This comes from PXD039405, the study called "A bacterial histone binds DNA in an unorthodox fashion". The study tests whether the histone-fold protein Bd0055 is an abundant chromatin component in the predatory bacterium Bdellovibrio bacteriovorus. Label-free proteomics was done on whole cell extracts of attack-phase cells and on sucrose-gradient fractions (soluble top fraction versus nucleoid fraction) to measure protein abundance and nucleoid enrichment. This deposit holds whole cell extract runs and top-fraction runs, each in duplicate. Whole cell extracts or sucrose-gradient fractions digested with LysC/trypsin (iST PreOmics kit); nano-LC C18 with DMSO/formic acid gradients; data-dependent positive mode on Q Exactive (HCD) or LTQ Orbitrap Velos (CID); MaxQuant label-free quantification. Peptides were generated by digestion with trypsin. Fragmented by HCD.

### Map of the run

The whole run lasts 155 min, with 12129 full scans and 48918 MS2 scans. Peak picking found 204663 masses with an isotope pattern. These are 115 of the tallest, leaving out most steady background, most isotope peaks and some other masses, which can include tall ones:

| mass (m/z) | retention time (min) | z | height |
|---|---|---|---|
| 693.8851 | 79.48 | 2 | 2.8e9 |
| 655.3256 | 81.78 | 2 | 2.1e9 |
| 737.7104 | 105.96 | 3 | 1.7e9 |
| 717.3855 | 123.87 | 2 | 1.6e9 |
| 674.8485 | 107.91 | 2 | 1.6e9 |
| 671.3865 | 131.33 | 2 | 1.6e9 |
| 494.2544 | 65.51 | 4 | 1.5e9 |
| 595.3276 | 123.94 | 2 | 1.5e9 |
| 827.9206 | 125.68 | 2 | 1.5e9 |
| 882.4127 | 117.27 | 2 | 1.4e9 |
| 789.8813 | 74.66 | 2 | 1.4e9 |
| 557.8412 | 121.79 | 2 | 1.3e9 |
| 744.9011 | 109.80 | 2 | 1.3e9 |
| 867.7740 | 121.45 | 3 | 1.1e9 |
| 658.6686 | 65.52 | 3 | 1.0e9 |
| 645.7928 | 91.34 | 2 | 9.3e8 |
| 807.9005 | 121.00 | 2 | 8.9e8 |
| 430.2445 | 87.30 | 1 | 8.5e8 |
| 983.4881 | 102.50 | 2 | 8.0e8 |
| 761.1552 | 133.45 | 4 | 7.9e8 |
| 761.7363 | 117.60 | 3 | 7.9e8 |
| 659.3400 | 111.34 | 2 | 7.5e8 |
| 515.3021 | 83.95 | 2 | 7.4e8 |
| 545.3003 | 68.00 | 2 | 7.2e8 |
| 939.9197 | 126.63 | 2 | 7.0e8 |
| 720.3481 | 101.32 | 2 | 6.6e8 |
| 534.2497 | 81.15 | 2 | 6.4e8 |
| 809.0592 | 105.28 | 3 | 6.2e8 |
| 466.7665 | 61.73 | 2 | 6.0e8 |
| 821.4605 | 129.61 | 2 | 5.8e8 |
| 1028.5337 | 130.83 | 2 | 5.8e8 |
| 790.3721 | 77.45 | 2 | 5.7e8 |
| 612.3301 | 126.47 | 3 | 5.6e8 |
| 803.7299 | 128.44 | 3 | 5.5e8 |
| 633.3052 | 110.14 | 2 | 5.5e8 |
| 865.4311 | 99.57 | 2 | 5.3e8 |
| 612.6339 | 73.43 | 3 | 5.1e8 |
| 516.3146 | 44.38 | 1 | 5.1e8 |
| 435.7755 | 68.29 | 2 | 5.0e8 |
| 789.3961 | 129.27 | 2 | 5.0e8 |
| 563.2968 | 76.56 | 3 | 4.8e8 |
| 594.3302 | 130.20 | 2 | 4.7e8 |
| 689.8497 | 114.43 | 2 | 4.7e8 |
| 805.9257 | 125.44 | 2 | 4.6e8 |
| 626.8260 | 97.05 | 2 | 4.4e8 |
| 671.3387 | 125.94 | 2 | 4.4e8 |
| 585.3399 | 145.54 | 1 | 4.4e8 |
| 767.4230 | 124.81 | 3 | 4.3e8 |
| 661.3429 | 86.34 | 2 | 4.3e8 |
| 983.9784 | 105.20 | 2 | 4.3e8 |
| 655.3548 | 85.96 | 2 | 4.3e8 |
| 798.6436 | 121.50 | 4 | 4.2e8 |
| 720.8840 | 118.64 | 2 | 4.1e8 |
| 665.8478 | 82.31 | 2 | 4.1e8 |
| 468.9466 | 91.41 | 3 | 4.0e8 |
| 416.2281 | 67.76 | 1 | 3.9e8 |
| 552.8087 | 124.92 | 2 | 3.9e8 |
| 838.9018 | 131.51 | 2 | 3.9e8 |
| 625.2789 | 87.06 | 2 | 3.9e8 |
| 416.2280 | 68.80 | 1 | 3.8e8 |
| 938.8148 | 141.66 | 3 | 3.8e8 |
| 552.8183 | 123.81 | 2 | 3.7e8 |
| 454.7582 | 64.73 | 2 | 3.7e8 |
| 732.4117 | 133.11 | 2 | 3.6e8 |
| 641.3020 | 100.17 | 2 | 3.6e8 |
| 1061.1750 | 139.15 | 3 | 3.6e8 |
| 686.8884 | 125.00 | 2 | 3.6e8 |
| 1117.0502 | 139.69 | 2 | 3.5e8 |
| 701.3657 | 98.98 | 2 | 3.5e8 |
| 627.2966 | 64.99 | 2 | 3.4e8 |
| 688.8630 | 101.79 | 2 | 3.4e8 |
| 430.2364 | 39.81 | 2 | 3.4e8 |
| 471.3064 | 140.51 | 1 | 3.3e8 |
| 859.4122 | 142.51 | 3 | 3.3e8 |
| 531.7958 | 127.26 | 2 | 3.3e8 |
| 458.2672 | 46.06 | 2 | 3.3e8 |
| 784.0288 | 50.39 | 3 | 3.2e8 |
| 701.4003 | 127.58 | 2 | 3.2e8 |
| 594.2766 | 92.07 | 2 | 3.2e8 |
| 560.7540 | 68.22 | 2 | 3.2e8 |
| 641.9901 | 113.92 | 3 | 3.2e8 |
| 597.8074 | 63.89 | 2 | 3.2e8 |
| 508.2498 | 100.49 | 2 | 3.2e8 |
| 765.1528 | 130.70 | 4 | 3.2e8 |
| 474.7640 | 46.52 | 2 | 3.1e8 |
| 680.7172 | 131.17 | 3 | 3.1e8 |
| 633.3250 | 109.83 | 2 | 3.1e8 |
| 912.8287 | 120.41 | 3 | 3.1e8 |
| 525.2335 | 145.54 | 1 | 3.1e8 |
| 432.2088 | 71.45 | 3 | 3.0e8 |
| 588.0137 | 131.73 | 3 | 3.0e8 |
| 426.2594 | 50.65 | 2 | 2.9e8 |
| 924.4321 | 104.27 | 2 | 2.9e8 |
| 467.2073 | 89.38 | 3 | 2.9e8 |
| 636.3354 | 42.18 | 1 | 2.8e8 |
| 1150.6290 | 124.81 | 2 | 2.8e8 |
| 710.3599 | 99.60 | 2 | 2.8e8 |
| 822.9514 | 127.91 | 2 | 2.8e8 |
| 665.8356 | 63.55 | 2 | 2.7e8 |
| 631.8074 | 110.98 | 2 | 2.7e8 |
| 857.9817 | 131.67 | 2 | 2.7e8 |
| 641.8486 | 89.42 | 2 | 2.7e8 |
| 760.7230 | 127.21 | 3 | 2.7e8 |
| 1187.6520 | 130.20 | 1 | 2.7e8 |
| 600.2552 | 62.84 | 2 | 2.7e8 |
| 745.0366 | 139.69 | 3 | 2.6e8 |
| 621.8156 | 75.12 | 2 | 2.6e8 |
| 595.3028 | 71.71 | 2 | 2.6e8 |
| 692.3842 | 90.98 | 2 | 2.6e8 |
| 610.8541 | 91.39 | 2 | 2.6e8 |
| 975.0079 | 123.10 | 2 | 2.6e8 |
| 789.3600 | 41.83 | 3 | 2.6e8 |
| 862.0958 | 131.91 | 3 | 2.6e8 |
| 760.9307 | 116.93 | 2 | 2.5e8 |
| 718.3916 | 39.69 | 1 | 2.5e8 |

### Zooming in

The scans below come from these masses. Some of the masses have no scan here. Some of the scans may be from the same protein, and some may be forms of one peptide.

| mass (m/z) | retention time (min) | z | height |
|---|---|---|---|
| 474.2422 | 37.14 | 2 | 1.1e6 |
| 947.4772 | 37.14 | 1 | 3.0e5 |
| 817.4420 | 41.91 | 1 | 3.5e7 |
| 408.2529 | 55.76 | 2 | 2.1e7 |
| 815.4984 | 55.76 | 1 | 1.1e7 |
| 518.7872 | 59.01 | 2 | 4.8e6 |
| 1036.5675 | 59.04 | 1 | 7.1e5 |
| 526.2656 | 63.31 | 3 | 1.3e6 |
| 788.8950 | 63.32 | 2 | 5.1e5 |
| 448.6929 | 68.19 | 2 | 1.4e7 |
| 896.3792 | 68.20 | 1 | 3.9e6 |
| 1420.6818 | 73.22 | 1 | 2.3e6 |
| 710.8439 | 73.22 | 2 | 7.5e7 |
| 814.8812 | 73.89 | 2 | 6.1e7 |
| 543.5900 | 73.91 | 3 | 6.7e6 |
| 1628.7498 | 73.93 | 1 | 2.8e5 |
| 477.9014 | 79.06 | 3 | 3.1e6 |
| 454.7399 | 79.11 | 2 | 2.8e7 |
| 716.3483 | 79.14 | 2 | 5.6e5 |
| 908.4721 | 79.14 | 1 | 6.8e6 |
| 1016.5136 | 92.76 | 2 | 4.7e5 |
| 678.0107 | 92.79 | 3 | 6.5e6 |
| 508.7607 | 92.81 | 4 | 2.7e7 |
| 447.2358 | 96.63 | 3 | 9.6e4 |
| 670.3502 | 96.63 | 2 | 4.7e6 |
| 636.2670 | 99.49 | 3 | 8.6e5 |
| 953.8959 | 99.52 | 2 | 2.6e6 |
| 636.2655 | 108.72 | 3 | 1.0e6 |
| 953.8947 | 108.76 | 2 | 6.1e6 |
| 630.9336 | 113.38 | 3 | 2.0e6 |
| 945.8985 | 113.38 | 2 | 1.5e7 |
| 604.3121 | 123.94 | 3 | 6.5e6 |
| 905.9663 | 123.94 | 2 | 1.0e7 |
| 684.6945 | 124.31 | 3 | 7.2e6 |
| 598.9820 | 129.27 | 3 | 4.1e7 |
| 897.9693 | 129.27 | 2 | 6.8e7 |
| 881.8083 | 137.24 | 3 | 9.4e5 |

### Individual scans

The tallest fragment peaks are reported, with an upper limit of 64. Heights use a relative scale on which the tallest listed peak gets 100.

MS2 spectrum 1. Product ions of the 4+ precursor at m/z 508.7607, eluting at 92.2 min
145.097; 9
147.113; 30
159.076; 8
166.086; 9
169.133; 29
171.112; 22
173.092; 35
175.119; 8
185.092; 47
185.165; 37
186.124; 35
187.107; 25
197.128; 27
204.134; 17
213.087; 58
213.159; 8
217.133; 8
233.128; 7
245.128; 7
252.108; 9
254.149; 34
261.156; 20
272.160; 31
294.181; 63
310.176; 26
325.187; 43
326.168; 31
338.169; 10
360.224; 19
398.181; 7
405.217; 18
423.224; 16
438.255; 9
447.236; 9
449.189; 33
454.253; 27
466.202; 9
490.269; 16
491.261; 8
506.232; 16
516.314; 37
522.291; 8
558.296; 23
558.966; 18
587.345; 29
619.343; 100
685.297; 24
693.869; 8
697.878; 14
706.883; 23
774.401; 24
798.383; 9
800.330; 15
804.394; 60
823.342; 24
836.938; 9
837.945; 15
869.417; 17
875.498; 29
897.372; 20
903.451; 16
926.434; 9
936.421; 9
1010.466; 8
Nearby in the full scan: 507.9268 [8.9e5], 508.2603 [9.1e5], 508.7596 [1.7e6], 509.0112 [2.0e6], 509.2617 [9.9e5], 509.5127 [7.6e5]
Fragment assignments: 147.113 (y1 +K) | 294.181 (y2 +F) | 423.224 (y3 +E) | 522.291 (y4 +V) | 619.343 (y5 +P) | 310.176 (y5^2) | 875.498 (y8 +AGK) | 438.255 (y8^2) | 706.883 (y13^2) | 836.938 (y15^2 +PY) | 558.296 (y15^3) | 245.128 (b2 +FP) | 405.217 (y3-H2O) | 697.878 (y13-H2O^2) | 217.133 (a2) | 326.168 (int. PVE) | 398.181 (int. PYH) | 685.297 (int. PYHSAE)
ID: FPDPYHSAELAGKPVEFK (prob. 0.99)
Protein: Trigger factor (tig, Q6MH01)

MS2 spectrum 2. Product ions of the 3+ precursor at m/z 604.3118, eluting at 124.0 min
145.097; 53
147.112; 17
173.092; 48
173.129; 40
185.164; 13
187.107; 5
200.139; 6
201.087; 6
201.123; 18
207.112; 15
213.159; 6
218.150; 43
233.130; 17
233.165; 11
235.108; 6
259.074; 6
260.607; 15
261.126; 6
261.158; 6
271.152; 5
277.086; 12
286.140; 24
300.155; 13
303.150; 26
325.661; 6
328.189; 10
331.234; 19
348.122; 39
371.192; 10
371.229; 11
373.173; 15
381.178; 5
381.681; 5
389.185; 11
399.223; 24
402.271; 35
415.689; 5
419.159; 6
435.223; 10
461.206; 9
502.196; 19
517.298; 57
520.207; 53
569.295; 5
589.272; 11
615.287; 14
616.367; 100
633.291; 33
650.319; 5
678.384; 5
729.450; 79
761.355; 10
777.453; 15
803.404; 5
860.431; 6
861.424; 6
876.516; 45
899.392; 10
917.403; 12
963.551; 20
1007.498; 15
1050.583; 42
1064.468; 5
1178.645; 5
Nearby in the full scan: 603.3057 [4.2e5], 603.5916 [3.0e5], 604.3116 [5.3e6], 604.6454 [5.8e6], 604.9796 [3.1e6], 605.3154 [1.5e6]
Fragment assignments: 147.112 (y1 +K) | 218.150 (y2 +A) | 331.234 (y3 +I) | 402.271 (y4 +A) | 517.298 (y5 +D) | 616.367 (y6 +V) | 729.450 (y7 +L) | 876.516 (y8 +F) | 963.551 (y9 +S) | 1050.583 (y10 +S) | 1178.645 (y11 +Q) | 173.092 (b2 +TA) | 373.173 (b4 +AE) | 520.207 (b5 +M(+15.99)) | 633.291 (b6 +I) | 761.355 (b7 +Q) | 200.139 (y2-H2O) | 201.123 (y2-NH3) | 502.196 (b5-H2O) | 569.295 (b6-CH4SO) | 917.403 (b9-H2O) | 1064.468 (b10-H2O) | 145.097 (a2) | 185.164 (int. LV-CO) | 201.087 (int. AE) | 207.112 (int. SF-CO) | 213.159 (int. LV) | 233.130 (int. M(+15.99)I-CO) | 233.165 (int. FL-CO) | 235.108 (int. SF) | 259.074 (int. EM(+15.99)-H2O) | 261.126 (int. M(+15.99)I) | 261.158 (int. FL) | 277.086 (int. EM(+15.99)) | 286.140 (int. VDA) | 300.155 (int. DAI) | 328.189 (int. LVD) | 348.122 (int. AEM(+15.99)) | 371.192 (int. DAIA) | 389.185 (int. M(+15.99)IQ) | 399.223 (int. LVDA) | 419.159 (int. AAEM(+15.99)) | 435.223 (int. SSFL) | 461.206 (int. AEM(+15.99)I)
ID: TAAEM(+15.99)IQSSFLVDAIAK (prob. 0.99)
Protein: Trigger factor (tig, Q6MH01)

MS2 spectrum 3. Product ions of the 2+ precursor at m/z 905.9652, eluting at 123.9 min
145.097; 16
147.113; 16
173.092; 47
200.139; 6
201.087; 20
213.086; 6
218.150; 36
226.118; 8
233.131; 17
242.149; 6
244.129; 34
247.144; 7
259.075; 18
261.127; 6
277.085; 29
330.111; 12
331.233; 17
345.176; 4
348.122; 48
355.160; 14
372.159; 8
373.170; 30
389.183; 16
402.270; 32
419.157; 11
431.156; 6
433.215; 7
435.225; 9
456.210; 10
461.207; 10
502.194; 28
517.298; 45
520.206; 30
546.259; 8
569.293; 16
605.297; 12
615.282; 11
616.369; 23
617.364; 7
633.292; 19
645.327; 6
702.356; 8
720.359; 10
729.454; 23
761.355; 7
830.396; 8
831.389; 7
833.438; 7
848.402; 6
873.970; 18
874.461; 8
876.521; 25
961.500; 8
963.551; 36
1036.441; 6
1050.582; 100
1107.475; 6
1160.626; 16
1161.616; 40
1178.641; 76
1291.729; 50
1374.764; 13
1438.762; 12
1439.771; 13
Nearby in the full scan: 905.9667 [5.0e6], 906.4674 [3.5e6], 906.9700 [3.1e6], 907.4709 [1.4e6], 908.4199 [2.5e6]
The same neutral mass as scan 2, at another charge and at about the same time. Shared peaks include that scan's y4, y5, y6, y7, y8, y9, y10 and y11.
Fragment assignments: 147.113 (y1 +K) | 218.150 (y2 +A) | 331.233 (y3 +I) | 402.270 (y4 +A) | 517.298 (y5 +D) | 616.369 (y6 +V) | 729.454 (y7 +L) | 876.521 (y8 +F) | 963.551 (y9 +S) | 1050.582 (y10 +S) | 1178.641 (y11 +Q) | 1291.729 (y12 +I) | 1438.762 (y13 +M(+15.99)) | 173.092 (b2 +TA) | 244.129 (b3 +A) | 373.170 (b4 +E) | 520.206 (b5 +M(+15.99)) | 633.292 (b6 +I) | 761.355 (b7 +Q) | 200.139 (y2-H2O) | 1160.626 (y11-H2O) | 1161.616 (y11-NH3) | 1374.764 (y13-CH4SO) | 226.118 (b3-H2O) | 355.160 (b4-H2O) | 456.210 (b5-CH4SO) | 502.194 (b5-H2O) | 569.293 (b6-CH4SO) | 615.282 (b6-H2O) | 145.097 (a2) | 345.176 (a4) | 605.297 (a6) | 873.970 (precursor-CH4SO^2) | 201.087 (int. AE) | 233.131 (int. M(+15.99)I-CO) | 242.149 (int. IQ) | 259.075 (int. EM(+15.99)-H2O) | 261.127 (int. M(+15.99)I) | 277.085 (int. EM(+15.99)) | 330.111 (int. AEM(+15.99)-H2O) | 348.122 (int. AEM(+15.99)) | 389.183 (int. M(+15.99)IQ) | 419.157 (int. AAEM(+15.99)) | 435.225 (int. SSFL) | 461.207 (int. AEM(+15.99)I) | 1439.771 (y13 iso1)
ID: TAAEM(+15.99)IQSSFLVDAIAK (prob. 0.99)
Protein: Trigger factor (tig, Q6MH01)

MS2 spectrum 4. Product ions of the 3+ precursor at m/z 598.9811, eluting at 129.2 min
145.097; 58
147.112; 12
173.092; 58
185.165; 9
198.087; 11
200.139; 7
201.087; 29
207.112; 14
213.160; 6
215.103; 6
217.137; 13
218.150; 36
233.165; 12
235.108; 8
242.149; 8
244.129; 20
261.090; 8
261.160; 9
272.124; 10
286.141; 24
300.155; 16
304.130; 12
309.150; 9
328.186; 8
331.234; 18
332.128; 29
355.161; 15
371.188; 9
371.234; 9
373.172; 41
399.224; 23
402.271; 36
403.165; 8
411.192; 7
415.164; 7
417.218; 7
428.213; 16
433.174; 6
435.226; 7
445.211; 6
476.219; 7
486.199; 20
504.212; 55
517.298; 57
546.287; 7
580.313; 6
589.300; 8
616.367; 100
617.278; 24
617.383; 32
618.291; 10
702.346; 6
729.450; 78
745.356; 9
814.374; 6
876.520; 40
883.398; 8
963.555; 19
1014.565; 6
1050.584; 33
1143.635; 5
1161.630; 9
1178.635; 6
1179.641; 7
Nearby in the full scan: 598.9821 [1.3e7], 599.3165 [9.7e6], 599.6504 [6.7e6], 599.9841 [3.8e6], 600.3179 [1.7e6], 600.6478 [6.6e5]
Relative to scan 2, the neutral mass is about 15.99 Da lighter. The peaks in common include scan 2's y4, y5, y6, y7, y8, y9, y10 and y11. Moved by the same mass: that scan's b5 to 504.212, b7 to 745.356.
Fragment assignments: 147.112 (y1 +K) | 218.150 (y2 +A) | 331.234 (y3 +I) | 402.271 (y4 +A) | 517.298 (y5 +D) | 616.367 (y6 +V) | 729.450 (y7 +L) | 876.520 (y8 +F) | 963.555 (y9 +S) | 1050.584 (y10 +S) | 1178.635 (y11 +Q) | 173.092 (b2 +TA) | 244.129 (b3 +A) | 373.172 (b4 +E) | 504.212 (b5 +M) | 745.356 (b7 +IQ) | 200.139 (y2-H2O) | 355.161 (b4-H2O) | 486.199 (b5-H2O) | 814.374 (b8-H2O) | 145.097 (a2) | 476.219 (a5) | 185.165 (int. LV-CO) | 201.087 (int. AE) | 207.112 (int. SF-CO) | 213.160 (int. LV) | 215.103 (int. VD) | 233.165 (int. FL-CO) | 235.108 (int. SF) | 242.149 (int. IQ) | 261.090 (int. EM) | 261.160 (int. FL) | 272.124 (int. AAE) | 286.141 (int. VDA) | 300.155 (int. DAI) | 328.186 (int. LVD) | 332.128 (int. AEM) | 399.224 (int. LVDA) | 403.165 (int. AAEM) | 435.226 (int. SSFL) | 445.211 (int. AEMI) | 1179.641 (y11 iso1)
ID: TAAEMIQSSFLVDAIAK (prob. 0.99)
Protein: Trigger factor (tig, Q6MH01)

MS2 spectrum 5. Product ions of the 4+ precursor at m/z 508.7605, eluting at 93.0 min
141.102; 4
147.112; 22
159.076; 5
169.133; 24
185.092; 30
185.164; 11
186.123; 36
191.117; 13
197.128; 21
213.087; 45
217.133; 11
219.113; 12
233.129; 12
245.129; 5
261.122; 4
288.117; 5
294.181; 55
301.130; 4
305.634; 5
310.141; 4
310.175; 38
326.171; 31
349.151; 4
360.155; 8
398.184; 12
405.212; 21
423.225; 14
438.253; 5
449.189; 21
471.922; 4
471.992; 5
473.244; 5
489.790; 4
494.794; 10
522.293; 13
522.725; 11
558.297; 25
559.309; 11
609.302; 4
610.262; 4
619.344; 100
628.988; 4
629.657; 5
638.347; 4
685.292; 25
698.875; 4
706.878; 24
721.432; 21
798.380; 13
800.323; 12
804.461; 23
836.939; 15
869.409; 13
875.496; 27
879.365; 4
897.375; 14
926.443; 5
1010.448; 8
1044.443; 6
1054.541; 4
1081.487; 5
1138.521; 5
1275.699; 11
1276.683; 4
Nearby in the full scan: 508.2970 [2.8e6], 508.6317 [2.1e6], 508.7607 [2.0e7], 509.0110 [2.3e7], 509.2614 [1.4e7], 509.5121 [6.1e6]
Same precursor as scan 1. The peaks in common include that scan's y4, y5, y5^2, y8, y8^2, y13^2, y15^2 and y15^3.
Fragment assignments: 147.112 (y1 +K) | 294.181 (y2 +F) | 423.225 (y3 +E) | 522.293 (y4 +V) | 619.344 (y5 +P) | 310.175 (y5^2) | 804.461 (y7 +GK) | 875.496 (y8 +A) | 438.253 (y8^2) | 494.794 (y9^2 +L) | 559.309 (y10^2 +E) | 1275.699 (y12 +SA) | 638.347 (y12^2) | 706.878 (y13^2 +H) | 836.939 (y15^2 +PY) | 558.297 (y15^3) | 628.988 (y17^3 +PD) | 471.992 (y17^4) | 245.129 (b2 +FP) | 360.155 (b3 +D) | 1044.443 (b9) | 522.725 (b9^2) | 405.212 (y3-H2O) | 217.133 (a2) | 159.076 (int. SA) | 169.133 (int. PV-CO) | 185.092 (int. PD-CO) | 186.123 (int. GK) | 197.128 (int. PV) | 213.087 (int. PD) | 233.129 (int. PY-CO) | 261.122 (int. PY) | 288.117 (int. SAE) | 301.130 (int. YH) | 310.141 (int. PDP) | 326.171 (int. PVE) | 398.184 (int. PYH) | 610.262 (int. PDPYH) | 685.292 (int. PYHSAE)
ID: FPDPYHSAELAGKPVEFK (prob. 0.99)
Protein: Trigger factor (tig, Q6MH01)

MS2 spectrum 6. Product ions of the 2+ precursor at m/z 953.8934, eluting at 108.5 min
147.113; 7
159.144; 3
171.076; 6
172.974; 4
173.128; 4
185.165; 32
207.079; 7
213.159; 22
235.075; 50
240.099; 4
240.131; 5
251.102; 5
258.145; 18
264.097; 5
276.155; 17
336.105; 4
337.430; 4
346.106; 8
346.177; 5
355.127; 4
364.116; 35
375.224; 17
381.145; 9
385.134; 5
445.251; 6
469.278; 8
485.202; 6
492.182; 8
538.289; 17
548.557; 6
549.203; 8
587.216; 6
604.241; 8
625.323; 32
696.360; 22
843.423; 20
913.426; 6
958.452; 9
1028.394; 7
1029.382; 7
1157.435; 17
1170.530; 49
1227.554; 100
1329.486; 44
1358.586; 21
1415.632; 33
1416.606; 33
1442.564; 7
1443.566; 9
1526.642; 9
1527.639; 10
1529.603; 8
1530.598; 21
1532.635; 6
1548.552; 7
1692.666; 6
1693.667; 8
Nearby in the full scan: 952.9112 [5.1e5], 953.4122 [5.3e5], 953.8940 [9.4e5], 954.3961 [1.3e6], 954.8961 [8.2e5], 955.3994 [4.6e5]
Fragment assignments: 147.113 (y1 +K) | 276.155 (y2 +E) | 375.224 (y3 +V) | 538.289 (y4 +Y) | 625.323 (y5 +S) | 696.360 (y6 +A) | 843.423 (y7 +F) | 958.452 (y8 +D) | 1170.530 (y10 +PD) | 1227.554 (y11 +G) | 1358.586 (y12 +M) | 1415.632 (y13 +G) | 235.075 (b2 +M(+15.99)S) | 364.116 (b3 +E) | 492.182 (b4 +Q) | 549.203 (b5 +G) | 258.145 (y2-H2O) | 1526.642 (y14-NH3) | 171.076 (b2-CH4SO) | 346.106 (b3-H2O) | 485.202 (b5-CH4SO) | 207.079 (a2) | 251.102 (int. SY) | 385.134 (int. GPDD) | 1527.639 (y14-NH3 iso1)
ID: M(+15.99)SEQGMGPDDFASYVEK (prob. 0.99)
Protein: Trigger factor (tig, Q6MH01)

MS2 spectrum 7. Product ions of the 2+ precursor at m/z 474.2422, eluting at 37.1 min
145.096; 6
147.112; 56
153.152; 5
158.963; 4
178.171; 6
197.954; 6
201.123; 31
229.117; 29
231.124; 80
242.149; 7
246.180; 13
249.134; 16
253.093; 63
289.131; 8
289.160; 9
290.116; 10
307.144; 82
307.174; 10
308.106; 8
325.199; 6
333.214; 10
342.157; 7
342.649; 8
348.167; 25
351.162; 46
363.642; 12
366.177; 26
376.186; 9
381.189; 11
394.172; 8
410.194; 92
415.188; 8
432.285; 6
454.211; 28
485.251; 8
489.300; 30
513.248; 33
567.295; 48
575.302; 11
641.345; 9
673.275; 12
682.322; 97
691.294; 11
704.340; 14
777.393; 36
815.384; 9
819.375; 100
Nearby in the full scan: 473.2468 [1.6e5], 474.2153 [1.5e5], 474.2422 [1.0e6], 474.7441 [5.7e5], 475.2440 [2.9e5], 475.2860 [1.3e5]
Fragment assignments: 147.112 (y1 +K) | 307.144 (y2 +C(+57.02)) | 454.211 (y3 +F) | 567.295 (y4 +L) | 682.322 (y5 +D) | 819.375 (y6 +H) | 410.194 (y6^2) | 381.189 (b3 +KHD) | 641.345 (b5 +LF) | 289.131 (y2-H2O) | 290.116 (y2-NH3) | 249.134 (b2-NH3) | 201.123 (int. DL-CO) | 229.117 (int. DL) | 253.093 (int. HD) | 308.106 (int. FC(+57.02)) | 366.177 (int. HDL) | 376.186 (int. DLF) | 513.248 (int. HDLF)
ID: KHDLFC(+57.02)K (prob. 0.99)
Protein: Trigger factor (tig, Q6MH01)

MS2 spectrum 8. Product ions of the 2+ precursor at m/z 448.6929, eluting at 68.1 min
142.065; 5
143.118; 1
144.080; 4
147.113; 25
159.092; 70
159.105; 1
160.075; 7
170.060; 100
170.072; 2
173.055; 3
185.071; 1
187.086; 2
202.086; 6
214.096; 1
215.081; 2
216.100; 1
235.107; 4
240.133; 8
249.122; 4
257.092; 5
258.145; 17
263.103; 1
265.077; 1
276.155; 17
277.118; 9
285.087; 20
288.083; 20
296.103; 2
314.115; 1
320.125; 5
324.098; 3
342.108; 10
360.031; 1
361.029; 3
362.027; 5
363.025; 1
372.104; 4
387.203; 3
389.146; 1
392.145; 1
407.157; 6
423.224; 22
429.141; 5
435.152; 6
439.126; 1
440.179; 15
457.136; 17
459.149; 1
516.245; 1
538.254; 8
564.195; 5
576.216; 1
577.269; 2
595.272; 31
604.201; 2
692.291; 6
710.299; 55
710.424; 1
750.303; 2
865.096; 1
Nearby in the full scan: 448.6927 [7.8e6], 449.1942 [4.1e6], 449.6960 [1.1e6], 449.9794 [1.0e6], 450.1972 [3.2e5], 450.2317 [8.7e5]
Fragment assignments: 147.113 (y1 +K) | 276.155 (y2 +E) | 423.224 (y3 +F) | 538.254 (y4 +D) | 595.272 (y5 +G) | 710.299 (y6 +D) | 258.145 (y2-H2O) | 692.291 (y6-H2O) | 440.179 (precursor-NH3^2) | 173.055 (int. DG) | 235.107 (int. DF-CO) | 249.122 (int. FE-CO) | 263.103 (int. DF) | 277.118 (int. FE) | 288.083 (int. DGD) | 320.125 (int. GDF) | 392.145 (int. DFE) | 435.152 (int. DGDF) | 159.092 (immonium W)
ID: WDGDFEK (prob. 0.99)
Protein: Trigger factor (tig, Q6MH01)

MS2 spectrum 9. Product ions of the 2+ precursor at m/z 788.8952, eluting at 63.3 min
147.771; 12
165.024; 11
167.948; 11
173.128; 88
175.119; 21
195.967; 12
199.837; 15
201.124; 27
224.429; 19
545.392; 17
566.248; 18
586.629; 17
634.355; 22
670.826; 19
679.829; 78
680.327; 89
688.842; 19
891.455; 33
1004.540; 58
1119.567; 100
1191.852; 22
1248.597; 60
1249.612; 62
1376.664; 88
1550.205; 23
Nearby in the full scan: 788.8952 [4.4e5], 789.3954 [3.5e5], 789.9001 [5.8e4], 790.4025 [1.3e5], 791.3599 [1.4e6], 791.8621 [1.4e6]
Fragment assignments: 175.119 (y1 +R) | 634.355 (y5) | 891.455 (y7 +EQ) | 1004.540 (y8 +L) | 1119.567 (y9 +D) | 1248.597 (y10 +E) | 1376.664 (y11 +Q) | 688.842 (y11^2) | 201.124 (b2 +SI) | 679.829 (y11-H2O^2) | 680.327 (y11-NH3^2) | 173.128 (a2)
ID: SIQEDLEQTETKR (prob. 0.99)
Protein: Trigger factor (tig, Q6MH01)

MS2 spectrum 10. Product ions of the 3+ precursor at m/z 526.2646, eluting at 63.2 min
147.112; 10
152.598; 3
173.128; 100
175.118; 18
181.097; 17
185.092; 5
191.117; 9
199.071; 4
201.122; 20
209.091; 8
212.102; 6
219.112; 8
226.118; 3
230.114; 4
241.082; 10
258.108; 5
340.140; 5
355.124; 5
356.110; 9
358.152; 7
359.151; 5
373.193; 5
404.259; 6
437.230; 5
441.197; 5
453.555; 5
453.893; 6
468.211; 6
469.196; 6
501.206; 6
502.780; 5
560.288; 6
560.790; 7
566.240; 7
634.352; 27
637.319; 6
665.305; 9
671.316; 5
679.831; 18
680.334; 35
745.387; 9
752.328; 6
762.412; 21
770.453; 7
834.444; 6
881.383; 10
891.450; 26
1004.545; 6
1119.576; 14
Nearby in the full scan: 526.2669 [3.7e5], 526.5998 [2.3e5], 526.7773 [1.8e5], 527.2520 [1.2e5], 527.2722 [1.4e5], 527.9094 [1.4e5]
Same neutral mass as scan 9, in a different charge state and at about the same time. Shared peaks include scan 9's b2, y1, y5, y7, y8 and y9.
Fragment assignments: 175.118 (y1 +R) | 404.259 (y3 +TK) | 634.352 (y5 +TE) | 762.412 (y6 +Q) | 891.450 (y7 +E) | 1004.545 (y8 +L) | 502.780 (y8^2) | 1119.576 (y9 +D) | 560.288 (y9^2) | 745.387 (y12^2 +IQE) | 201.122 (b2 +SI) | 373.193 (y6-NH3^2) | 437.230 (y7-H2O^2) | 679.831 (y11-H2O^2) | 680.334 (y11-NH3^2) | 441.197 (b4-NH3) | 173.128 (a2) | 212.102 (int. QT-H2O) | 230.114 (int. QT) | 258.108 (int. QE) | 560.790 (y9^2 iso1)
ID: SIQEDLEQTETKR (prob. 0.99)
Protein: Trigger factor (tig, Q6MH01)

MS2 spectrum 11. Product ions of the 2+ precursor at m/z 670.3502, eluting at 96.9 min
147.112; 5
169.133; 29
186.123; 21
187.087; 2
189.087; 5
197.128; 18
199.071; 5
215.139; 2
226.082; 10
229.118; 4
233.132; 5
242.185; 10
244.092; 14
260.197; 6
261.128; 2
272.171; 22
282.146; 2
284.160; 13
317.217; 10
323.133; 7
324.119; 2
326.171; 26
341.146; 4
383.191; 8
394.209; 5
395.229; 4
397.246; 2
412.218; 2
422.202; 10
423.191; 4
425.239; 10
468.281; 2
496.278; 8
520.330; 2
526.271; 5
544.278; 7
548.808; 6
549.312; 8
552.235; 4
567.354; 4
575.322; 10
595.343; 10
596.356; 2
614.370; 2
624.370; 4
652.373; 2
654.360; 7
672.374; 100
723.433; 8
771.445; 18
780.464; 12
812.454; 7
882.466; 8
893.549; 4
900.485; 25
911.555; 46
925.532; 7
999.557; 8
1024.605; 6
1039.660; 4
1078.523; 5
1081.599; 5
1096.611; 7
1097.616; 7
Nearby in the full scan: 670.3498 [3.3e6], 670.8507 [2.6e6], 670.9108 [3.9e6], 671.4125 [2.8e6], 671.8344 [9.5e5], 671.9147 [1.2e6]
Fragment assignments: 147.112 (y1 +K) | 575.322 (y5) | 672.374 (y6 +P) | 771.445 (y7 +V) | 900.485 (y8 +E) | 999.557 (y9 +V) | 1096.611 (y10 +P) | 548.808 (y10^2) | 244.092 (b2 +EN) | 341.146 (b3 +P) | 261.128 (y2-NH3) | 654.360 (y6-H2O) | 882.466 (y8-H2O) | 226.082 (b2-H2O) | 323.133 (b3-H2O) | 324.119 (b3-NH3) | 422.202 (b4-H2O) | 423.191 (b4-NH3) | 552.235 (b5-NH3) | 282.146 (int. PPS) | 326.171 (int. PVE) | 395.229 (int. PPSL) | 425.239 (int. PVEV) | 526.271 (int. PPSLM) | 549.312 (y10^2 iso1) | 1097.616 (y10 iso1)
ID: ENPVEVPPSLMK (prob. 0.98)
Protein: Trigger factor (tig, Q6MH01)
Apparently also in the isolation window: STLKPGLDLVGKI, 2+, precursor 670.91. Ions: 189.087 (b2) | 260.197 (y2) | 317.217 (y3) | 812.454 (b8) | 911.555 (y9) | 925.532 (b9) | 1024.605 (b10)

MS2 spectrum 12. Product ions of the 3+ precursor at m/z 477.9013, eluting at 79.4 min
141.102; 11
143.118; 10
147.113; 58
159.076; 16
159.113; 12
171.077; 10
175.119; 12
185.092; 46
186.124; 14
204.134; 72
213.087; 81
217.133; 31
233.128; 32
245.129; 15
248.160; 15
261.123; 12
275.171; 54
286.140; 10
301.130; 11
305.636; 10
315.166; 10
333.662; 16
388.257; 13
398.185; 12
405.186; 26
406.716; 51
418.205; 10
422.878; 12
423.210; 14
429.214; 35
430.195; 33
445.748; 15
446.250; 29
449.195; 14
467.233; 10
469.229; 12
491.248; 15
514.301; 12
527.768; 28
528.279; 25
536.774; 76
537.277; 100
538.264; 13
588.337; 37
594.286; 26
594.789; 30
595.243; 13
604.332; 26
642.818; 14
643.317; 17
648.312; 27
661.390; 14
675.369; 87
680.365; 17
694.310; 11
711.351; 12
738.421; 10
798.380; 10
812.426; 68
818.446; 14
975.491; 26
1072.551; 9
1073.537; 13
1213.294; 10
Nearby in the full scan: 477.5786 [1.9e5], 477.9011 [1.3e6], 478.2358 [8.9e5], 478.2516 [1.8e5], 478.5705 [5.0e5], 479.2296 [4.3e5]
Compared with scan 5, this peptide measures about 600.33 Da lighter. The peaks in common include scan 5's b2 and y1. Shifted by that mass, divided by the ion's charge: scan 5's y7 to 204.134 (y2 here), y8 to 275.171 (y3 here), y12 to 675.369 (y7 here), y13^2 to 406.716 (y8^2 here), y15^2 to 536.774 (y10^2 here).
Fragment assignments: 147.113 (y1 +K) | 204.134 (y2 +G) | 275.171 (y3 +A) | 388.257 (y4 +L) | 588.337 (y6 +AE) | 675.369 (y7 +S) | 812.426 (y8 +H) | 406.716 (y8^2) | 975.491 (y9 +Y) | 1072.551 (y10 +P) | 536.774 (y10^2) | 594.286 (y11^2 +D) | 642.818 (y12^2 +P) | 245.129 (b2 +FP) | 186.124 (y2-H2O) | 527.768 (y10-H2O^2) | 449.195 (b8-H2O^2) | 217.133 (a2) | 159.076 (int. SA) | 185.092 (int. PD-CO) | 213.087 (int. PD) | 233.128 (int. PY-CO) | 261.123 (int. PY) | 301.130 (int. YH) | 398.185 (int. PYH) | 537.277 (y10^2 iso1) | 594.789 (y11^2 iso1) | 643.317 (y12^2 iso1)
ID: FPDPYHSAELAGK (prob. 0.99)
Protein: Trigger factor (tig, Q6MH01)

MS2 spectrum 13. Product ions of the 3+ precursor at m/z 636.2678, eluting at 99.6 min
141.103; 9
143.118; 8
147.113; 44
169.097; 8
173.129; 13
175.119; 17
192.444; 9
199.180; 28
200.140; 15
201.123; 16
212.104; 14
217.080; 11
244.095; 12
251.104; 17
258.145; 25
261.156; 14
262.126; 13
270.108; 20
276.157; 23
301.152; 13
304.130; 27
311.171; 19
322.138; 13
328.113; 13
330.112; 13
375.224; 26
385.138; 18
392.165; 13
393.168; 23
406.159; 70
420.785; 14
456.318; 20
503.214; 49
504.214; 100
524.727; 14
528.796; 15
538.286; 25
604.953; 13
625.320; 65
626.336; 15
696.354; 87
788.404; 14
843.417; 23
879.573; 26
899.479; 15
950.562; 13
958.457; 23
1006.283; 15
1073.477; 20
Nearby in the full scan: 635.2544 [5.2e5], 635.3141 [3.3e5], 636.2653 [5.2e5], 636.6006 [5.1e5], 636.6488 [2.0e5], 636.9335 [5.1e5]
The same neutral mass as scan 6, in a different charge state, but 9 min earlier. A modification may sit on another residue here, which would move the fragments between the two sites. The peaks in common include that scan's y1, y2, y3, y4, y5, y6, y7 and y8.
Fragment assignments: 147.113 (y1 +K) | 276.157 (y2 +E) | 375.224 (y3 +V) | 538.286 (y4 +Y) | 625.320 (y5 +S) | 696.354 (y6 +A) | 843.417 (y7 +F) | 958.457 (y8 +D) | 1073.477 (y9 +D) | 258.145 (y2-H2O) | 330.112 (b3-H2O) | 270.108 (int. GPD) | 304.130 (int. ASY-H2O) | 322.138 (int. ASY) | 328.113 (int. PDD) | 385.138 (int. GPDD)
ID: MSEQGM(+15.99)GPDDFASYVEK (prob. 0.85); alternatively M(+15.99)SEQGMGPDDFASYVEK (prob. 0.15)
Localization is not certain.
Protein: Trigger factor (tig, Q6MH01)

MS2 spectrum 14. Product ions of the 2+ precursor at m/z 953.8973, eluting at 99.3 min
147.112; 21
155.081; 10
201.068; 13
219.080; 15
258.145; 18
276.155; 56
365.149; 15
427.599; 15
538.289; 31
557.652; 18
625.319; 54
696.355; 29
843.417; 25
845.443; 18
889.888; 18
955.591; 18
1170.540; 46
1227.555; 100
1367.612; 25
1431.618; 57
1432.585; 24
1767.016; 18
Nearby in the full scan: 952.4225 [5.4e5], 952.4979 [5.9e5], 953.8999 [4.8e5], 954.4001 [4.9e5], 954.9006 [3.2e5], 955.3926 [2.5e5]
Same neutral mass as scan 13, in a different charge state and at about the same time. Shared peaks include scan 13's y1, y2, y4, y5, y6 and y7.
Fragment assignments: 147.112 (y1 +K) | 276.155 (y2 +E) | 538.289 (y4 +YV) | 625.319 (y5 +S) | 696.355 (y6 +A) | 843.417 (y7 +F) | 1170.540 (y10 +PDD) | 1227.555 (y11 +G) | 1431.618 (y13 +GM(+15.99)) | 219.080 (b2 +MS) | 258.145 (y2-H2O) | 1367.612 (y13-CH4SO) | 201.068 (b2-H2O) | 155.081 (int. GP)
ID: MSEQGM(+15.99)GPDDFASYVEK (prob. 0.99)
Protein: Trigger factor (tig, Q6MH01)

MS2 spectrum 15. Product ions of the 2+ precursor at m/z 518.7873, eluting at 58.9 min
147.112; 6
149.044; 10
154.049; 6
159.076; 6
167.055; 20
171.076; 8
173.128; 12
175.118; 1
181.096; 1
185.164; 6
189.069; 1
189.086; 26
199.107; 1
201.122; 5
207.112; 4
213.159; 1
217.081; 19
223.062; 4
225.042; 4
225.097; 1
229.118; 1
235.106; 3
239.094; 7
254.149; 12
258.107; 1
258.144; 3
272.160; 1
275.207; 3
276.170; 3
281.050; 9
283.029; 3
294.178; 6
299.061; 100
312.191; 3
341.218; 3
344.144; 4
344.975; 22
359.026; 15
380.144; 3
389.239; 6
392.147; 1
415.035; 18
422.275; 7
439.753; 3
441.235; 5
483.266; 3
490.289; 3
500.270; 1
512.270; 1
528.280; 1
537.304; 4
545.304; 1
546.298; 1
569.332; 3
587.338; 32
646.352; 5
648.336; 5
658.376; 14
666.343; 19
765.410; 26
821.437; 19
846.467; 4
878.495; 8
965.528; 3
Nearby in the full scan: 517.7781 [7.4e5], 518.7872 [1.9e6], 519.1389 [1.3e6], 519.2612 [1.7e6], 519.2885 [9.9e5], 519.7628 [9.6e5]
Fragment assignments: 147.112 (y1 +K) | 275.207 (y2 +K) | 422.275 (y3 +F) | 537.304 (y4 +D) | 666.343 (y5 +E) | 765.410 (y6 +V) | 878.495 (y7 +L) | 439.753 (y7^2) | 965.528 (y8 +S) | 483.266 (y8^2) | 159.076 (b2 +AS) | 272.160 (b3 +L) | 500.270 (b5 +VE) | 648.336 (y5-H2O) | 254.149 (b3-H2O)
ID: ASLVEDFKK (prob. 0.99)
Protein: Trigger factor (tig, Q6MH01)

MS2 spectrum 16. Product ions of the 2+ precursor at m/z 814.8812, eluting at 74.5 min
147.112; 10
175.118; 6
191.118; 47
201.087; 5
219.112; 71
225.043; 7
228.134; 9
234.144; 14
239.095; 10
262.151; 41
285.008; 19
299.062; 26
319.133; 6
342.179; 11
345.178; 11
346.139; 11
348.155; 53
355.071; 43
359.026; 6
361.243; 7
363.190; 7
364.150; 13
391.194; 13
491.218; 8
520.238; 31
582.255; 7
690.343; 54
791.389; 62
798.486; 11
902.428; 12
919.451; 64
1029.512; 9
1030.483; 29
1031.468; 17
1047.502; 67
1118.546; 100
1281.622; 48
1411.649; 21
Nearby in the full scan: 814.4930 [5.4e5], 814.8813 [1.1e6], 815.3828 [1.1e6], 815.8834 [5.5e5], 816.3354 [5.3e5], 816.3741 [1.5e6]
Fragment assignments: 175.118 (y1 +R) | 262.151 (y2 +S) | 391.194 (y3 +E) | 520.238 (y4 +E) | 690.343 (y6 +GI) | 791.389 (y7 +T) | 919.451 (y8 +Q) | 1047.502 (y9 +Q) | 1118.546 (y10 +A) | 1281.622 (y11 +Y) | 219.112 (b2 +FA) | 348.155 (b3 +E) | 582.255 (b5 +YA) | 902.428 (y8-NH3) | 1029.512 (y9-H2O) | 1030.483 (y9-NH3) | 191.118 (a2) | 201.087 (int. AE) | 346.139 (int. AEY-H2O) | 364.150 (int. AEY)
ID: FAEYAQQTGIEESR (prob. 0.99)
Protein: Trigger factor (tig, Q6MH01)

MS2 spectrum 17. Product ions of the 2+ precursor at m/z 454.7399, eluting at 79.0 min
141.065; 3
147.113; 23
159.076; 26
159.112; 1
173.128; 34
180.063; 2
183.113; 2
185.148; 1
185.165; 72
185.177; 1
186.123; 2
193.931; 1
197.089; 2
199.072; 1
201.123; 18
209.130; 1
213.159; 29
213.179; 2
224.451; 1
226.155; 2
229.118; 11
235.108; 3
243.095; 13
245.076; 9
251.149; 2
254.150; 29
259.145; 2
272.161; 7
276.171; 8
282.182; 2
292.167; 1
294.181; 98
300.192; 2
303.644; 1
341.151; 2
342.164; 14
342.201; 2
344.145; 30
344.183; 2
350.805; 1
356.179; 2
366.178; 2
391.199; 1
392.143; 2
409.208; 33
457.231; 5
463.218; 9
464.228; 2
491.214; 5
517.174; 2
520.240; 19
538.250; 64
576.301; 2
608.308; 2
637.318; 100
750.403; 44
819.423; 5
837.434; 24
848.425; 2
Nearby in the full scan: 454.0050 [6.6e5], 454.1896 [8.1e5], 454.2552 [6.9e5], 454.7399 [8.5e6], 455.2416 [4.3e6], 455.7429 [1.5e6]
Against scan 15, the neutral mass is about 128.09 Da lighter. Shared peaks include scan 15's b2, b3 and y1. Shifted by that mass: scan 15's y3 to 294.181 (y2 here), y4 to 409.208 (y3 here), y5 to 538.250 (y4 here), y6 to 637.318 (y5 here), y7 to 750.403 (y6 here).
Fragment assignments: 147.113 (y1 +K) | 294.181 (y2 +F) | 409.208 (y3 +D) | 538.250 (y4 +E) | 637.318 (y5 +V) | 750.403 (y6 +L) | 837.434 (y7 +S) | 159.076 (b2 +AS) | 272.161 (b3 +L) | 276.171 (y2-H2O) | 391.199 (y3-H2O) | 520.240 (y4-H2O) | 819.423 (y7-H2O) | 141.065 (b2-H2O) | 254.150 (b3-H2O) | 173.128 (int. SL-CO) | 183.113 (int. SL-H2O) | 185.165 (int. LV-CO) | 201.123 (int. SL) | 213.159 (int. LV) | 229.118 (int. VE) | 245.076 (int. ED) | 282.182 (int. SLV-H2O) | 300.192 (int. SLV) | 342.201 (int. LVE) | 344.145 (int. VED) | 392.143 (int. EDF) | 457.231 (int. LVED) | 491.214 (int. VEDF)
ID: ASLVEDFK (prob. 0.99)
Protein: Trigger factor (tig, Q6MH01)

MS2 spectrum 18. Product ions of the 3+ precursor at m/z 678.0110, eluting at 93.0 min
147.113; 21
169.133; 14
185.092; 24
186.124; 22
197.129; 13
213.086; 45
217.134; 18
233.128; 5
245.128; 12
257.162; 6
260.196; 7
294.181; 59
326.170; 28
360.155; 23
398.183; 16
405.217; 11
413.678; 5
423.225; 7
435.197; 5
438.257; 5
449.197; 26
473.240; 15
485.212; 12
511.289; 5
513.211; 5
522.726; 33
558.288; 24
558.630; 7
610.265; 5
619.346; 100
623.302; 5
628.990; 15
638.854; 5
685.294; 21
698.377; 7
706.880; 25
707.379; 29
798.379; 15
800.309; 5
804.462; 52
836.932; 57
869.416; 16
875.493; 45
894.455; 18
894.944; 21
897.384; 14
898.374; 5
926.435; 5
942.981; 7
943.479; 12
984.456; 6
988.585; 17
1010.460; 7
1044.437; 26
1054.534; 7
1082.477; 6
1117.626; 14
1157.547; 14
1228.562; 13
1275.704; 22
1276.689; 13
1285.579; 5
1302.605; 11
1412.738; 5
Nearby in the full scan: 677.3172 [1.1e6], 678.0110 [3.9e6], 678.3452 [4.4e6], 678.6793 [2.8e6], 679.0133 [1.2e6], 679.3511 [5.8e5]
Same neutral mass as scan 5, at another charge and at about the same time. Shared peaks include scan 5's y5, y7, y8, y8^2, y12, y13^2, y15^2 and y17^3.
Fragment assignments: 147.113 (y1 +K) | 294.181 (y2 +F) | 423.225 (y3 +E) | 619.346 (y5 +PV) | 804.462 (y7 +GK) | 875.493 (y8 +A) | 438.257 (y8^2) | 988.585 (y9 +L) | 1117.626 (y10 +E) | 1275.704 (y12 +SA) | 1412.738 (y13 +H) | 706.880 (y13^2) | 836.932 (y15^2 +PY) | 894.455 (y16^2 +D) | 942.981 (y17^2 +P) | 628.990 (y17^3) | 245.128 (b2 +FP) | 360.155 (b3 +D) | 1044.437 (b9) | 522.726 (b9^2) | 1228.562 (b11 +LA) | 1285.579 (b12 +G) | 405.217 (y3-H2O) | 698.377 (y13-NH3^2) | 413.678 (b7-H2O^2) | 897.384 (b8-H2O) | 449.197 (b8-H2O^2) | 217.134 (a2) | 169.133 (int. PV-CO) | 185.092 (int. PD-CO) | 186.124 (int. GK) | 197.129 (int. PV) | 213.086 (int. PD) | 257.162 (int. AGK) | 326.170 (int. PVE) | 398.183 (int. PYH) | 473.240 (int. PVEF) | 485.212 (int. PYHS) | 513.211 (int. DPYH) | 610.265 (int. PDPYH) | 685.294 (int. PYHSAE) | 707.379 (y13^2 iso1) | 943.479 (y17^2 iso1)
ID: FPDPYHSAELAGKPVEFK (prob. 0.99)
Protein: Trigger factor (tig, Q6MH01)

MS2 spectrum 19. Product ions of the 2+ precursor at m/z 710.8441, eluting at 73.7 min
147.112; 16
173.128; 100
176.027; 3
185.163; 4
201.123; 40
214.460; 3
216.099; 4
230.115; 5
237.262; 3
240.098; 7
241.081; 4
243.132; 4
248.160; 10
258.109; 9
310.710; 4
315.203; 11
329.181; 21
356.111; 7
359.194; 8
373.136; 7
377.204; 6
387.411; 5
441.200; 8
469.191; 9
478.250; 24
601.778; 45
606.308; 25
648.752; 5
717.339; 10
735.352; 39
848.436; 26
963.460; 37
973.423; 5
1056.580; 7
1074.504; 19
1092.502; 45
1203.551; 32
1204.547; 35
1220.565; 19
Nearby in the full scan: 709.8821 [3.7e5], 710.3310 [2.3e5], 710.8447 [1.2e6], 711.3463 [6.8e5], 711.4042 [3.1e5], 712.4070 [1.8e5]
Relative to scan 10, this peptide measures about 156.10 Da lighter. Shared peaks include that scan's b2. Moved by the same mass: that scan's y3 to 248.160 (y2 here), y5 to 478.250 (y4 here), y6 to 606.308 (y5 here), y7 to 735.352 (y6 here), y8 to 848.436 (y7 here).
Fragment assignments: 147.112 (y1 +K) | 248.160 (y2 +T) | 377.204 (y3 +E) | 478.250 (y4 +T) | 606.308 (y5 +Q) | 735.352 (y6 +E) | 848.436 (y7 +L) | 963.460 (y8 +D) | 1092.502 (y9 +E) | 1220.565 (y10 +Q) | 201.123 (b2 +SI) | 329.181 (b3 +Q) | 359.194 (y3-H2O) | 717.339 (y6-H2O) | 1074.504 (y9-H2O) | 601.778 (y10-H2O^2) | 441.200 (b4-NH3) | 173.128 (a2) | 230.115 (int. QT) | 240.098 (int. QE-H2O) | 243.132 (int. LE) | 258.109 (int. QE) | 373.136 (int. QED)
ID: SIQEDLEQTETK (prob. 0.99)
Protein: Trigger factor (tig, Q6MH01)

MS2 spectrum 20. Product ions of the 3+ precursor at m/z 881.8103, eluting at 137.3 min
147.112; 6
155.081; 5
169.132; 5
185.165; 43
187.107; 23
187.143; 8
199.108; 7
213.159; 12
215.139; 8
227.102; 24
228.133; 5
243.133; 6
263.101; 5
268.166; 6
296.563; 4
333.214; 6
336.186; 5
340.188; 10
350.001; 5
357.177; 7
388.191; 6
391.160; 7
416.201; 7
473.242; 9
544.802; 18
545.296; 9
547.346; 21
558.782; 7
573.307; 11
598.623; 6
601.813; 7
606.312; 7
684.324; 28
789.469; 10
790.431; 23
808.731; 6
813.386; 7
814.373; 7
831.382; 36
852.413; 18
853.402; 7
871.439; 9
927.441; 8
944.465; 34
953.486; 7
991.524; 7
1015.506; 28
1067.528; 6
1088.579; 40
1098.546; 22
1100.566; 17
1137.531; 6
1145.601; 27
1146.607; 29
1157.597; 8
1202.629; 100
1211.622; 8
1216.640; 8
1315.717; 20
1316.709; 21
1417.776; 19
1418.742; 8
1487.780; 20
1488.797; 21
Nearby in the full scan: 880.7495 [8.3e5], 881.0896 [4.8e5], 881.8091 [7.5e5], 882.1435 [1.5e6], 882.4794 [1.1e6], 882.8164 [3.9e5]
Fragment assignments: 147.112 (y1 +K) | 333.214 (y2 +K(+58.01)) | 547.346 (y4 +TL) | 789.469 (y6 +LE) | 991.524 (y8 +SD) | 1088.579 (y9 +P) | 544.802 (y9^2) | 1145.601 (y10 +G) | 573.307 (y10^2) | 1202.629 (y11 +G) | 601.813 (y11^2) | 1315.717 (y12 +L) | 1487.780 (y14 +AT) | 213.159 (b2 +VL) | 215.139 (y3-NH3^2) | 185.165 (a2) | 228.133 (int. LGG) | 340.188 (int. LPE) | 391.160 (int. NEF) | 1146.607 (y10 iso1) | 1316.709 (y12 iso1) | 1488.797 (y14 iso1)
ID: VLPELTNEFLATLGGPSDLETLK(+58.01)K (prob. 0.40)
Protein: Trigger factor (tig, Q6MH01), if the peptide is right

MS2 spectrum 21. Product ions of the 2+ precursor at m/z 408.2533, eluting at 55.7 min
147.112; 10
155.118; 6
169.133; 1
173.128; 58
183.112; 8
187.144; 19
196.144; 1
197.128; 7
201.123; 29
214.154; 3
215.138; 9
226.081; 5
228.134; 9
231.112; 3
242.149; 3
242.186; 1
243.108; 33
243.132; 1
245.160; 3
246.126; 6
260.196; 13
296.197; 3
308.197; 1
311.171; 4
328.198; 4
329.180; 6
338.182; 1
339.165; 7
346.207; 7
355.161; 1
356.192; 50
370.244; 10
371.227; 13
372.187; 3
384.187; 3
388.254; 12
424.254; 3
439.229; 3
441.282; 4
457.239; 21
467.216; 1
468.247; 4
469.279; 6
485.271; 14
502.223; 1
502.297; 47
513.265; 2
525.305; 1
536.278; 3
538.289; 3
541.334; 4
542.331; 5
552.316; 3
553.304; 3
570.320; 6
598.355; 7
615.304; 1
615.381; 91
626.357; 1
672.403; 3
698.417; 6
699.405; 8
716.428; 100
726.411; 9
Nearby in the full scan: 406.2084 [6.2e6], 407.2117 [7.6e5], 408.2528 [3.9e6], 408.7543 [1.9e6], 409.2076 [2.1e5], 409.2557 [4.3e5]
Fragment assignments: 147.112 (y1 +K) | 260.196 (y2 +I) | 388.254 (y3 +Q) | 502.297 (y4 +N) | 615.381 (y5 +L) | 308.197 (y5^2) | 716.428 (y6 +T) | 201.123 (b2 +VT) | 242.186 (y2-H2O) | 370.244 (y3-H2O) | 371.227 (y3-NH3) | 485.271 (y4-NH3) | 598.355 (y5-NH3) | 698.417 (y6-H2O) | 699.405 (y6-NH3) | 183.112 (b2-H2O) | 296.197 (b3-H2O) | 173.128 (a2) | 187.144 (int. TL-CO) | 197.128 (int. TL-H2O) | 214.154 (int. QI-CO) | 215.138 (int. TL) | 228.134 (int. LN) | 242.149 (int. QI) | 243.108 (int. NQ) | 311.171 (int. TLN-H2O) | 329.180 (int. TLN) | 356.192 (int. LNQ) | 457.239 (int. TLNQ) | 469.279 (int. LNQI)
ID: VTLNQIK (prob. 0.99)
Protein: Trigger factor (tig, Q6MH01)

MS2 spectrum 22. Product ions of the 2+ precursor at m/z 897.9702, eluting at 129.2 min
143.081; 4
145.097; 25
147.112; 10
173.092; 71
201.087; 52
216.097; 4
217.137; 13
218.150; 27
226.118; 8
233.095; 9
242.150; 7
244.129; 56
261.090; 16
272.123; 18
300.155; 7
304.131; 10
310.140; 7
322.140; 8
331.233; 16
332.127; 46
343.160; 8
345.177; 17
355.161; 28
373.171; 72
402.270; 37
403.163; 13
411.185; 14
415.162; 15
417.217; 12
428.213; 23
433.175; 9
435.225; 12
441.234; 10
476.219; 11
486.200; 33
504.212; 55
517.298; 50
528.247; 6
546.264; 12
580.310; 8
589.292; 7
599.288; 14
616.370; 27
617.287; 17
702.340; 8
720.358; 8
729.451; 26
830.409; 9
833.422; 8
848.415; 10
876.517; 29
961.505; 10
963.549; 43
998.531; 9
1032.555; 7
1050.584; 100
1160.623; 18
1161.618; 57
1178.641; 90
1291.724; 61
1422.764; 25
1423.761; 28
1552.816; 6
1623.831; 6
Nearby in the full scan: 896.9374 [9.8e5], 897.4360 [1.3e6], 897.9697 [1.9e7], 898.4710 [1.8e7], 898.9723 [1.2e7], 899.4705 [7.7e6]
Same neutral mass as scan 4, in a different charge state and at about the same time. Recurring here: that scan's y4, y5, y6, y7, y8, y9, y10 and y11.
Fragment assignments: 147.112 (y1 +K) | 218.150 (y2 +A) | 331.233 (y3 +I) | 402.270 (y4 +A) | 517.298 (y5 +D) | 616.370 (y6 +V) | 729.451 (y7 +L) | 876.517 (y8 +F) | 963.549 (y9 +S) | 1050.584 (y10 +S) | 1178.641 (y11 +Q) | 1291.724 (y12 +I) | 1422.764 (y13 +M) | 173.092 (b2 +TA) | 244.129 (b3 +A) | 373.171 (b4 +E) | 504.212 (b5 +M) | 1160.623 (y11-H2O) | 1161.618 (y11-NH3) | 226.118 (b3-H2O) | 355.161 (b4-H2O) | 486.200 (b5-H2O) | 599.288 (b6-H2O) | 145.097 (a2) | 345.177 (a4) | 476.219 (a5) | 143.081 (int. AA) | 201.087 (int. AE) | 216.097 (int. QS) | 233.095 (int. EM-CO) | 242.150 (int. IQ) | 261.090 (int. EM) | 272.123 (int. AAE) | 300.155 (int. DAI) | 304.131 (int. SSF-H2O) | 322.140 (int. SSF) | 332.127 (int. AEM) | 403.163 (int. AAEM) | 435.225 (int. SSFL) | 1423.761 (y13 iso1)
ID: TAAEMIQSSFLVDAIAK (prob. 0.99)
Protein: Trigger factor (tig, Q6MH01)

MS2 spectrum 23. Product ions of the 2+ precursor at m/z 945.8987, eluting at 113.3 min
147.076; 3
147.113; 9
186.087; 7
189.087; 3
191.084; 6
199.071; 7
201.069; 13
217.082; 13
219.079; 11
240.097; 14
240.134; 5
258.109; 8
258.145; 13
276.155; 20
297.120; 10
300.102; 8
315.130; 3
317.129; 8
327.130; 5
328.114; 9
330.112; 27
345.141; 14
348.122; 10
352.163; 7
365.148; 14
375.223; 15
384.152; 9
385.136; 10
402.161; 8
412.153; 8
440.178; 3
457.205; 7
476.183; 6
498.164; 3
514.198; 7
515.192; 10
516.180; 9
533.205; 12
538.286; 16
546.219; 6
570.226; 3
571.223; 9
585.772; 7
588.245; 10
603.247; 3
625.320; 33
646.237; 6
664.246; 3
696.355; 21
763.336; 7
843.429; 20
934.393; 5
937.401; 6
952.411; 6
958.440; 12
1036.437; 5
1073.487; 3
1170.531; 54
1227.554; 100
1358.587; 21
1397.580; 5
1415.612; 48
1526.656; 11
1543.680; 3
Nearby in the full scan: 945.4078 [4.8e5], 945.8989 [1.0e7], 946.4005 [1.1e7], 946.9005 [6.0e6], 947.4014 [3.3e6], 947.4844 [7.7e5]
Against scan 6, this peptide measures about 15.99 Da lighter. Recurring here: scan 6's y5, y6, y7, y8, y10, y11, y12 and y13. Moved by the same mass: scan 6's b2 to 219.079, b3 to 348.122, b4 to 476.183, b5 to 533.205.
Fragment assignments: 147.113 (y1 +K) | 276.155 (y2 +E) | 375.223 (y3 +V) | 538.286 (y4 +Y) | 625.320 (y5 +S) | 696.355 (y6 +A) | 843.429 (y7 +F) | 958.440 (y8 +D) | 1073.487 (y9 +D) | 1170.531 (y10 +P) | 585.772 (y10^2) | 1227.554 (y11 +G) | 1358.587 (y12 +M) | 1415.612 (y13 +G) | 1543.680 (y14 +Q) | 219.079 (b2 +MS) | 348.122 (b3 +E) | 476.183 (b4 +Q) | 533.205 (b5 +G) | 664.246 (b6 +M) | 258.145 (y2-H2O) | 1526.656 (y14-NH3) | 763.336 (y14-H2O^2) | 201.069 (b2-H2O) | 330.112 (b3-H2O) | 515.192 (b5-H2O) | 516.180 (b5-NH3) | 646.237 (b6-H2O) | 191.084 (a2) | 186.087 (int. QG) | 189.087 (int. SE-CO) | 199.071 (int. SE-H2O) | 217.082 (int. SE) | 240.097 (int. EQ-H2O) | 258.109 (int. EQ) | 297.120 (int. EQG-H2O) | 315.130 (int. EQG) | 317.129 (int. QGM) | 327.130 (int. SEQ-H2O) | 328.114 (int. PDD) | 345.141 (int. SEQ) | 385.136 (int. GPDD) | 402.161 (int. SEQG) | 546.219 (int. PDDFA)
ID: MSEQGMGPDDFASYVEK (prob. 0.99)
Protein: Trigger factor (tig, Q6MH01)

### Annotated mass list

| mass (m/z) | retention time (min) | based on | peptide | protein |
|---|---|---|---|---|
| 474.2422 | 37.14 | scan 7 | KHDLFC(+57.02)K | tig |
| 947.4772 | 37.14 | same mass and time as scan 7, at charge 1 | KHDLFC(+57.02)K | tig |
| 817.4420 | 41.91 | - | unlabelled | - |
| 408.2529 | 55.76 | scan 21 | VTLNQIK | tig |
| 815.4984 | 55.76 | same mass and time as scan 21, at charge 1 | VTLNQIK | tig |
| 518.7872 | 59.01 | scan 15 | ASLVEDFKK | tig |
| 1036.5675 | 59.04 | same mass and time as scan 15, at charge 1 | ASLVEDFKK | tig |
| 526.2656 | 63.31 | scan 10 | SIQEDLEQTETKR | tig |
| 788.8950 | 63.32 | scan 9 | SIQEDLEQTETKR | tig |
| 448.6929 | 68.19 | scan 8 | WDGDFEK | tig |
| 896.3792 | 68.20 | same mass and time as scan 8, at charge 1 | WDGDFEK | tig |
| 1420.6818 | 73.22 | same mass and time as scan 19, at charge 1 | SIQEDLEQTETK | tig |
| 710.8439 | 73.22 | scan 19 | SIQEDLEQTETK | tig |
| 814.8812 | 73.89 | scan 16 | FAEYAQQTGIEESR | tig |
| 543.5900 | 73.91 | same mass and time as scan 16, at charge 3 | FAEYAQQTGIEESR | tig |
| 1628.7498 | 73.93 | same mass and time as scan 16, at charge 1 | FAEYAQQTGIEESR | tig |
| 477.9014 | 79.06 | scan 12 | FPDPYHSAELAGK | tig |
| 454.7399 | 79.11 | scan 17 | ASLVEDFK | tig |
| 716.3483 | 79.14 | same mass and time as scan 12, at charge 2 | FPDPYHSAELAGK | tig |
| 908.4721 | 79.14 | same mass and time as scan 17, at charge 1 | ASLVEDFK | tig |
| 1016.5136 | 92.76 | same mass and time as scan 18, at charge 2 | FPDPYHSAELAGKPVEFK | tig |
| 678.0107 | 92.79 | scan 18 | FPDPYHSAELAGKPVEFK | tig |
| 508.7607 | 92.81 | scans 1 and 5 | FPDPYHSAELAGKPVEFK | tig |
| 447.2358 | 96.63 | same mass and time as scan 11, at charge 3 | ENPVEVPPSLMK | tig |
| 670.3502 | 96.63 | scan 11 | ENPVEVPPSLMK | tig |
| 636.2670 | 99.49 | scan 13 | MSEQGM(+15.99)GPDDFASYVEK (site uncertain) | tig |
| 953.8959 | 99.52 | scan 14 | MSEQGM(+15.99)GPDDFASYVEK | tig |
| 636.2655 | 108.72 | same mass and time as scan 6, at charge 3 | M(+15.99)SEQGMGPDDFASYVEK | tig |
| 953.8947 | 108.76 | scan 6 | M(+15.99)SEQGMGPDDFASYVEK | tig |
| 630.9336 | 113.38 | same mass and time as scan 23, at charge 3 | MSEQGMGPDDFASYVEK | tig |
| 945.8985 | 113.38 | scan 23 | MSEQGMGPDDFASYVEK | tig |
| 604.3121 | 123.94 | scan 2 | TAAEM(+15.99)IQSSFLVDAIAK | tig |
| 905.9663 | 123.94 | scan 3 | TAAEM(+15.99)IQSSFLVDAIAK | tig |
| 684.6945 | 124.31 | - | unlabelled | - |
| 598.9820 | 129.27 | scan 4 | TAAEMIQSSFLVDAIAK | tig |
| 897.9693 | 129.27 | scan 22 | TAAEMIQSSFLVDAIAK | tig |
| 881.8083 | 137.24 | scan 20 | VLPELTNEFLATLGGPSDLETLK(+58.01)K (only a guess) | tig, if the peptide is right |

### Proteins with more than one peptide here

- Scans 1, 2, 3, 4, 5, 6, 7, 8, 9, 10, 11, 12, 13, 14, 15, 16, 17, 18, 19, 21, 22 and 23: 13 peptides of Trigger factor (tig, Q6MH01). These scans cover residues 219-243, 270-282, 298-309, 313-321, 323-370 and 378-391 of its 437 residues. Scan 20 may belong here too.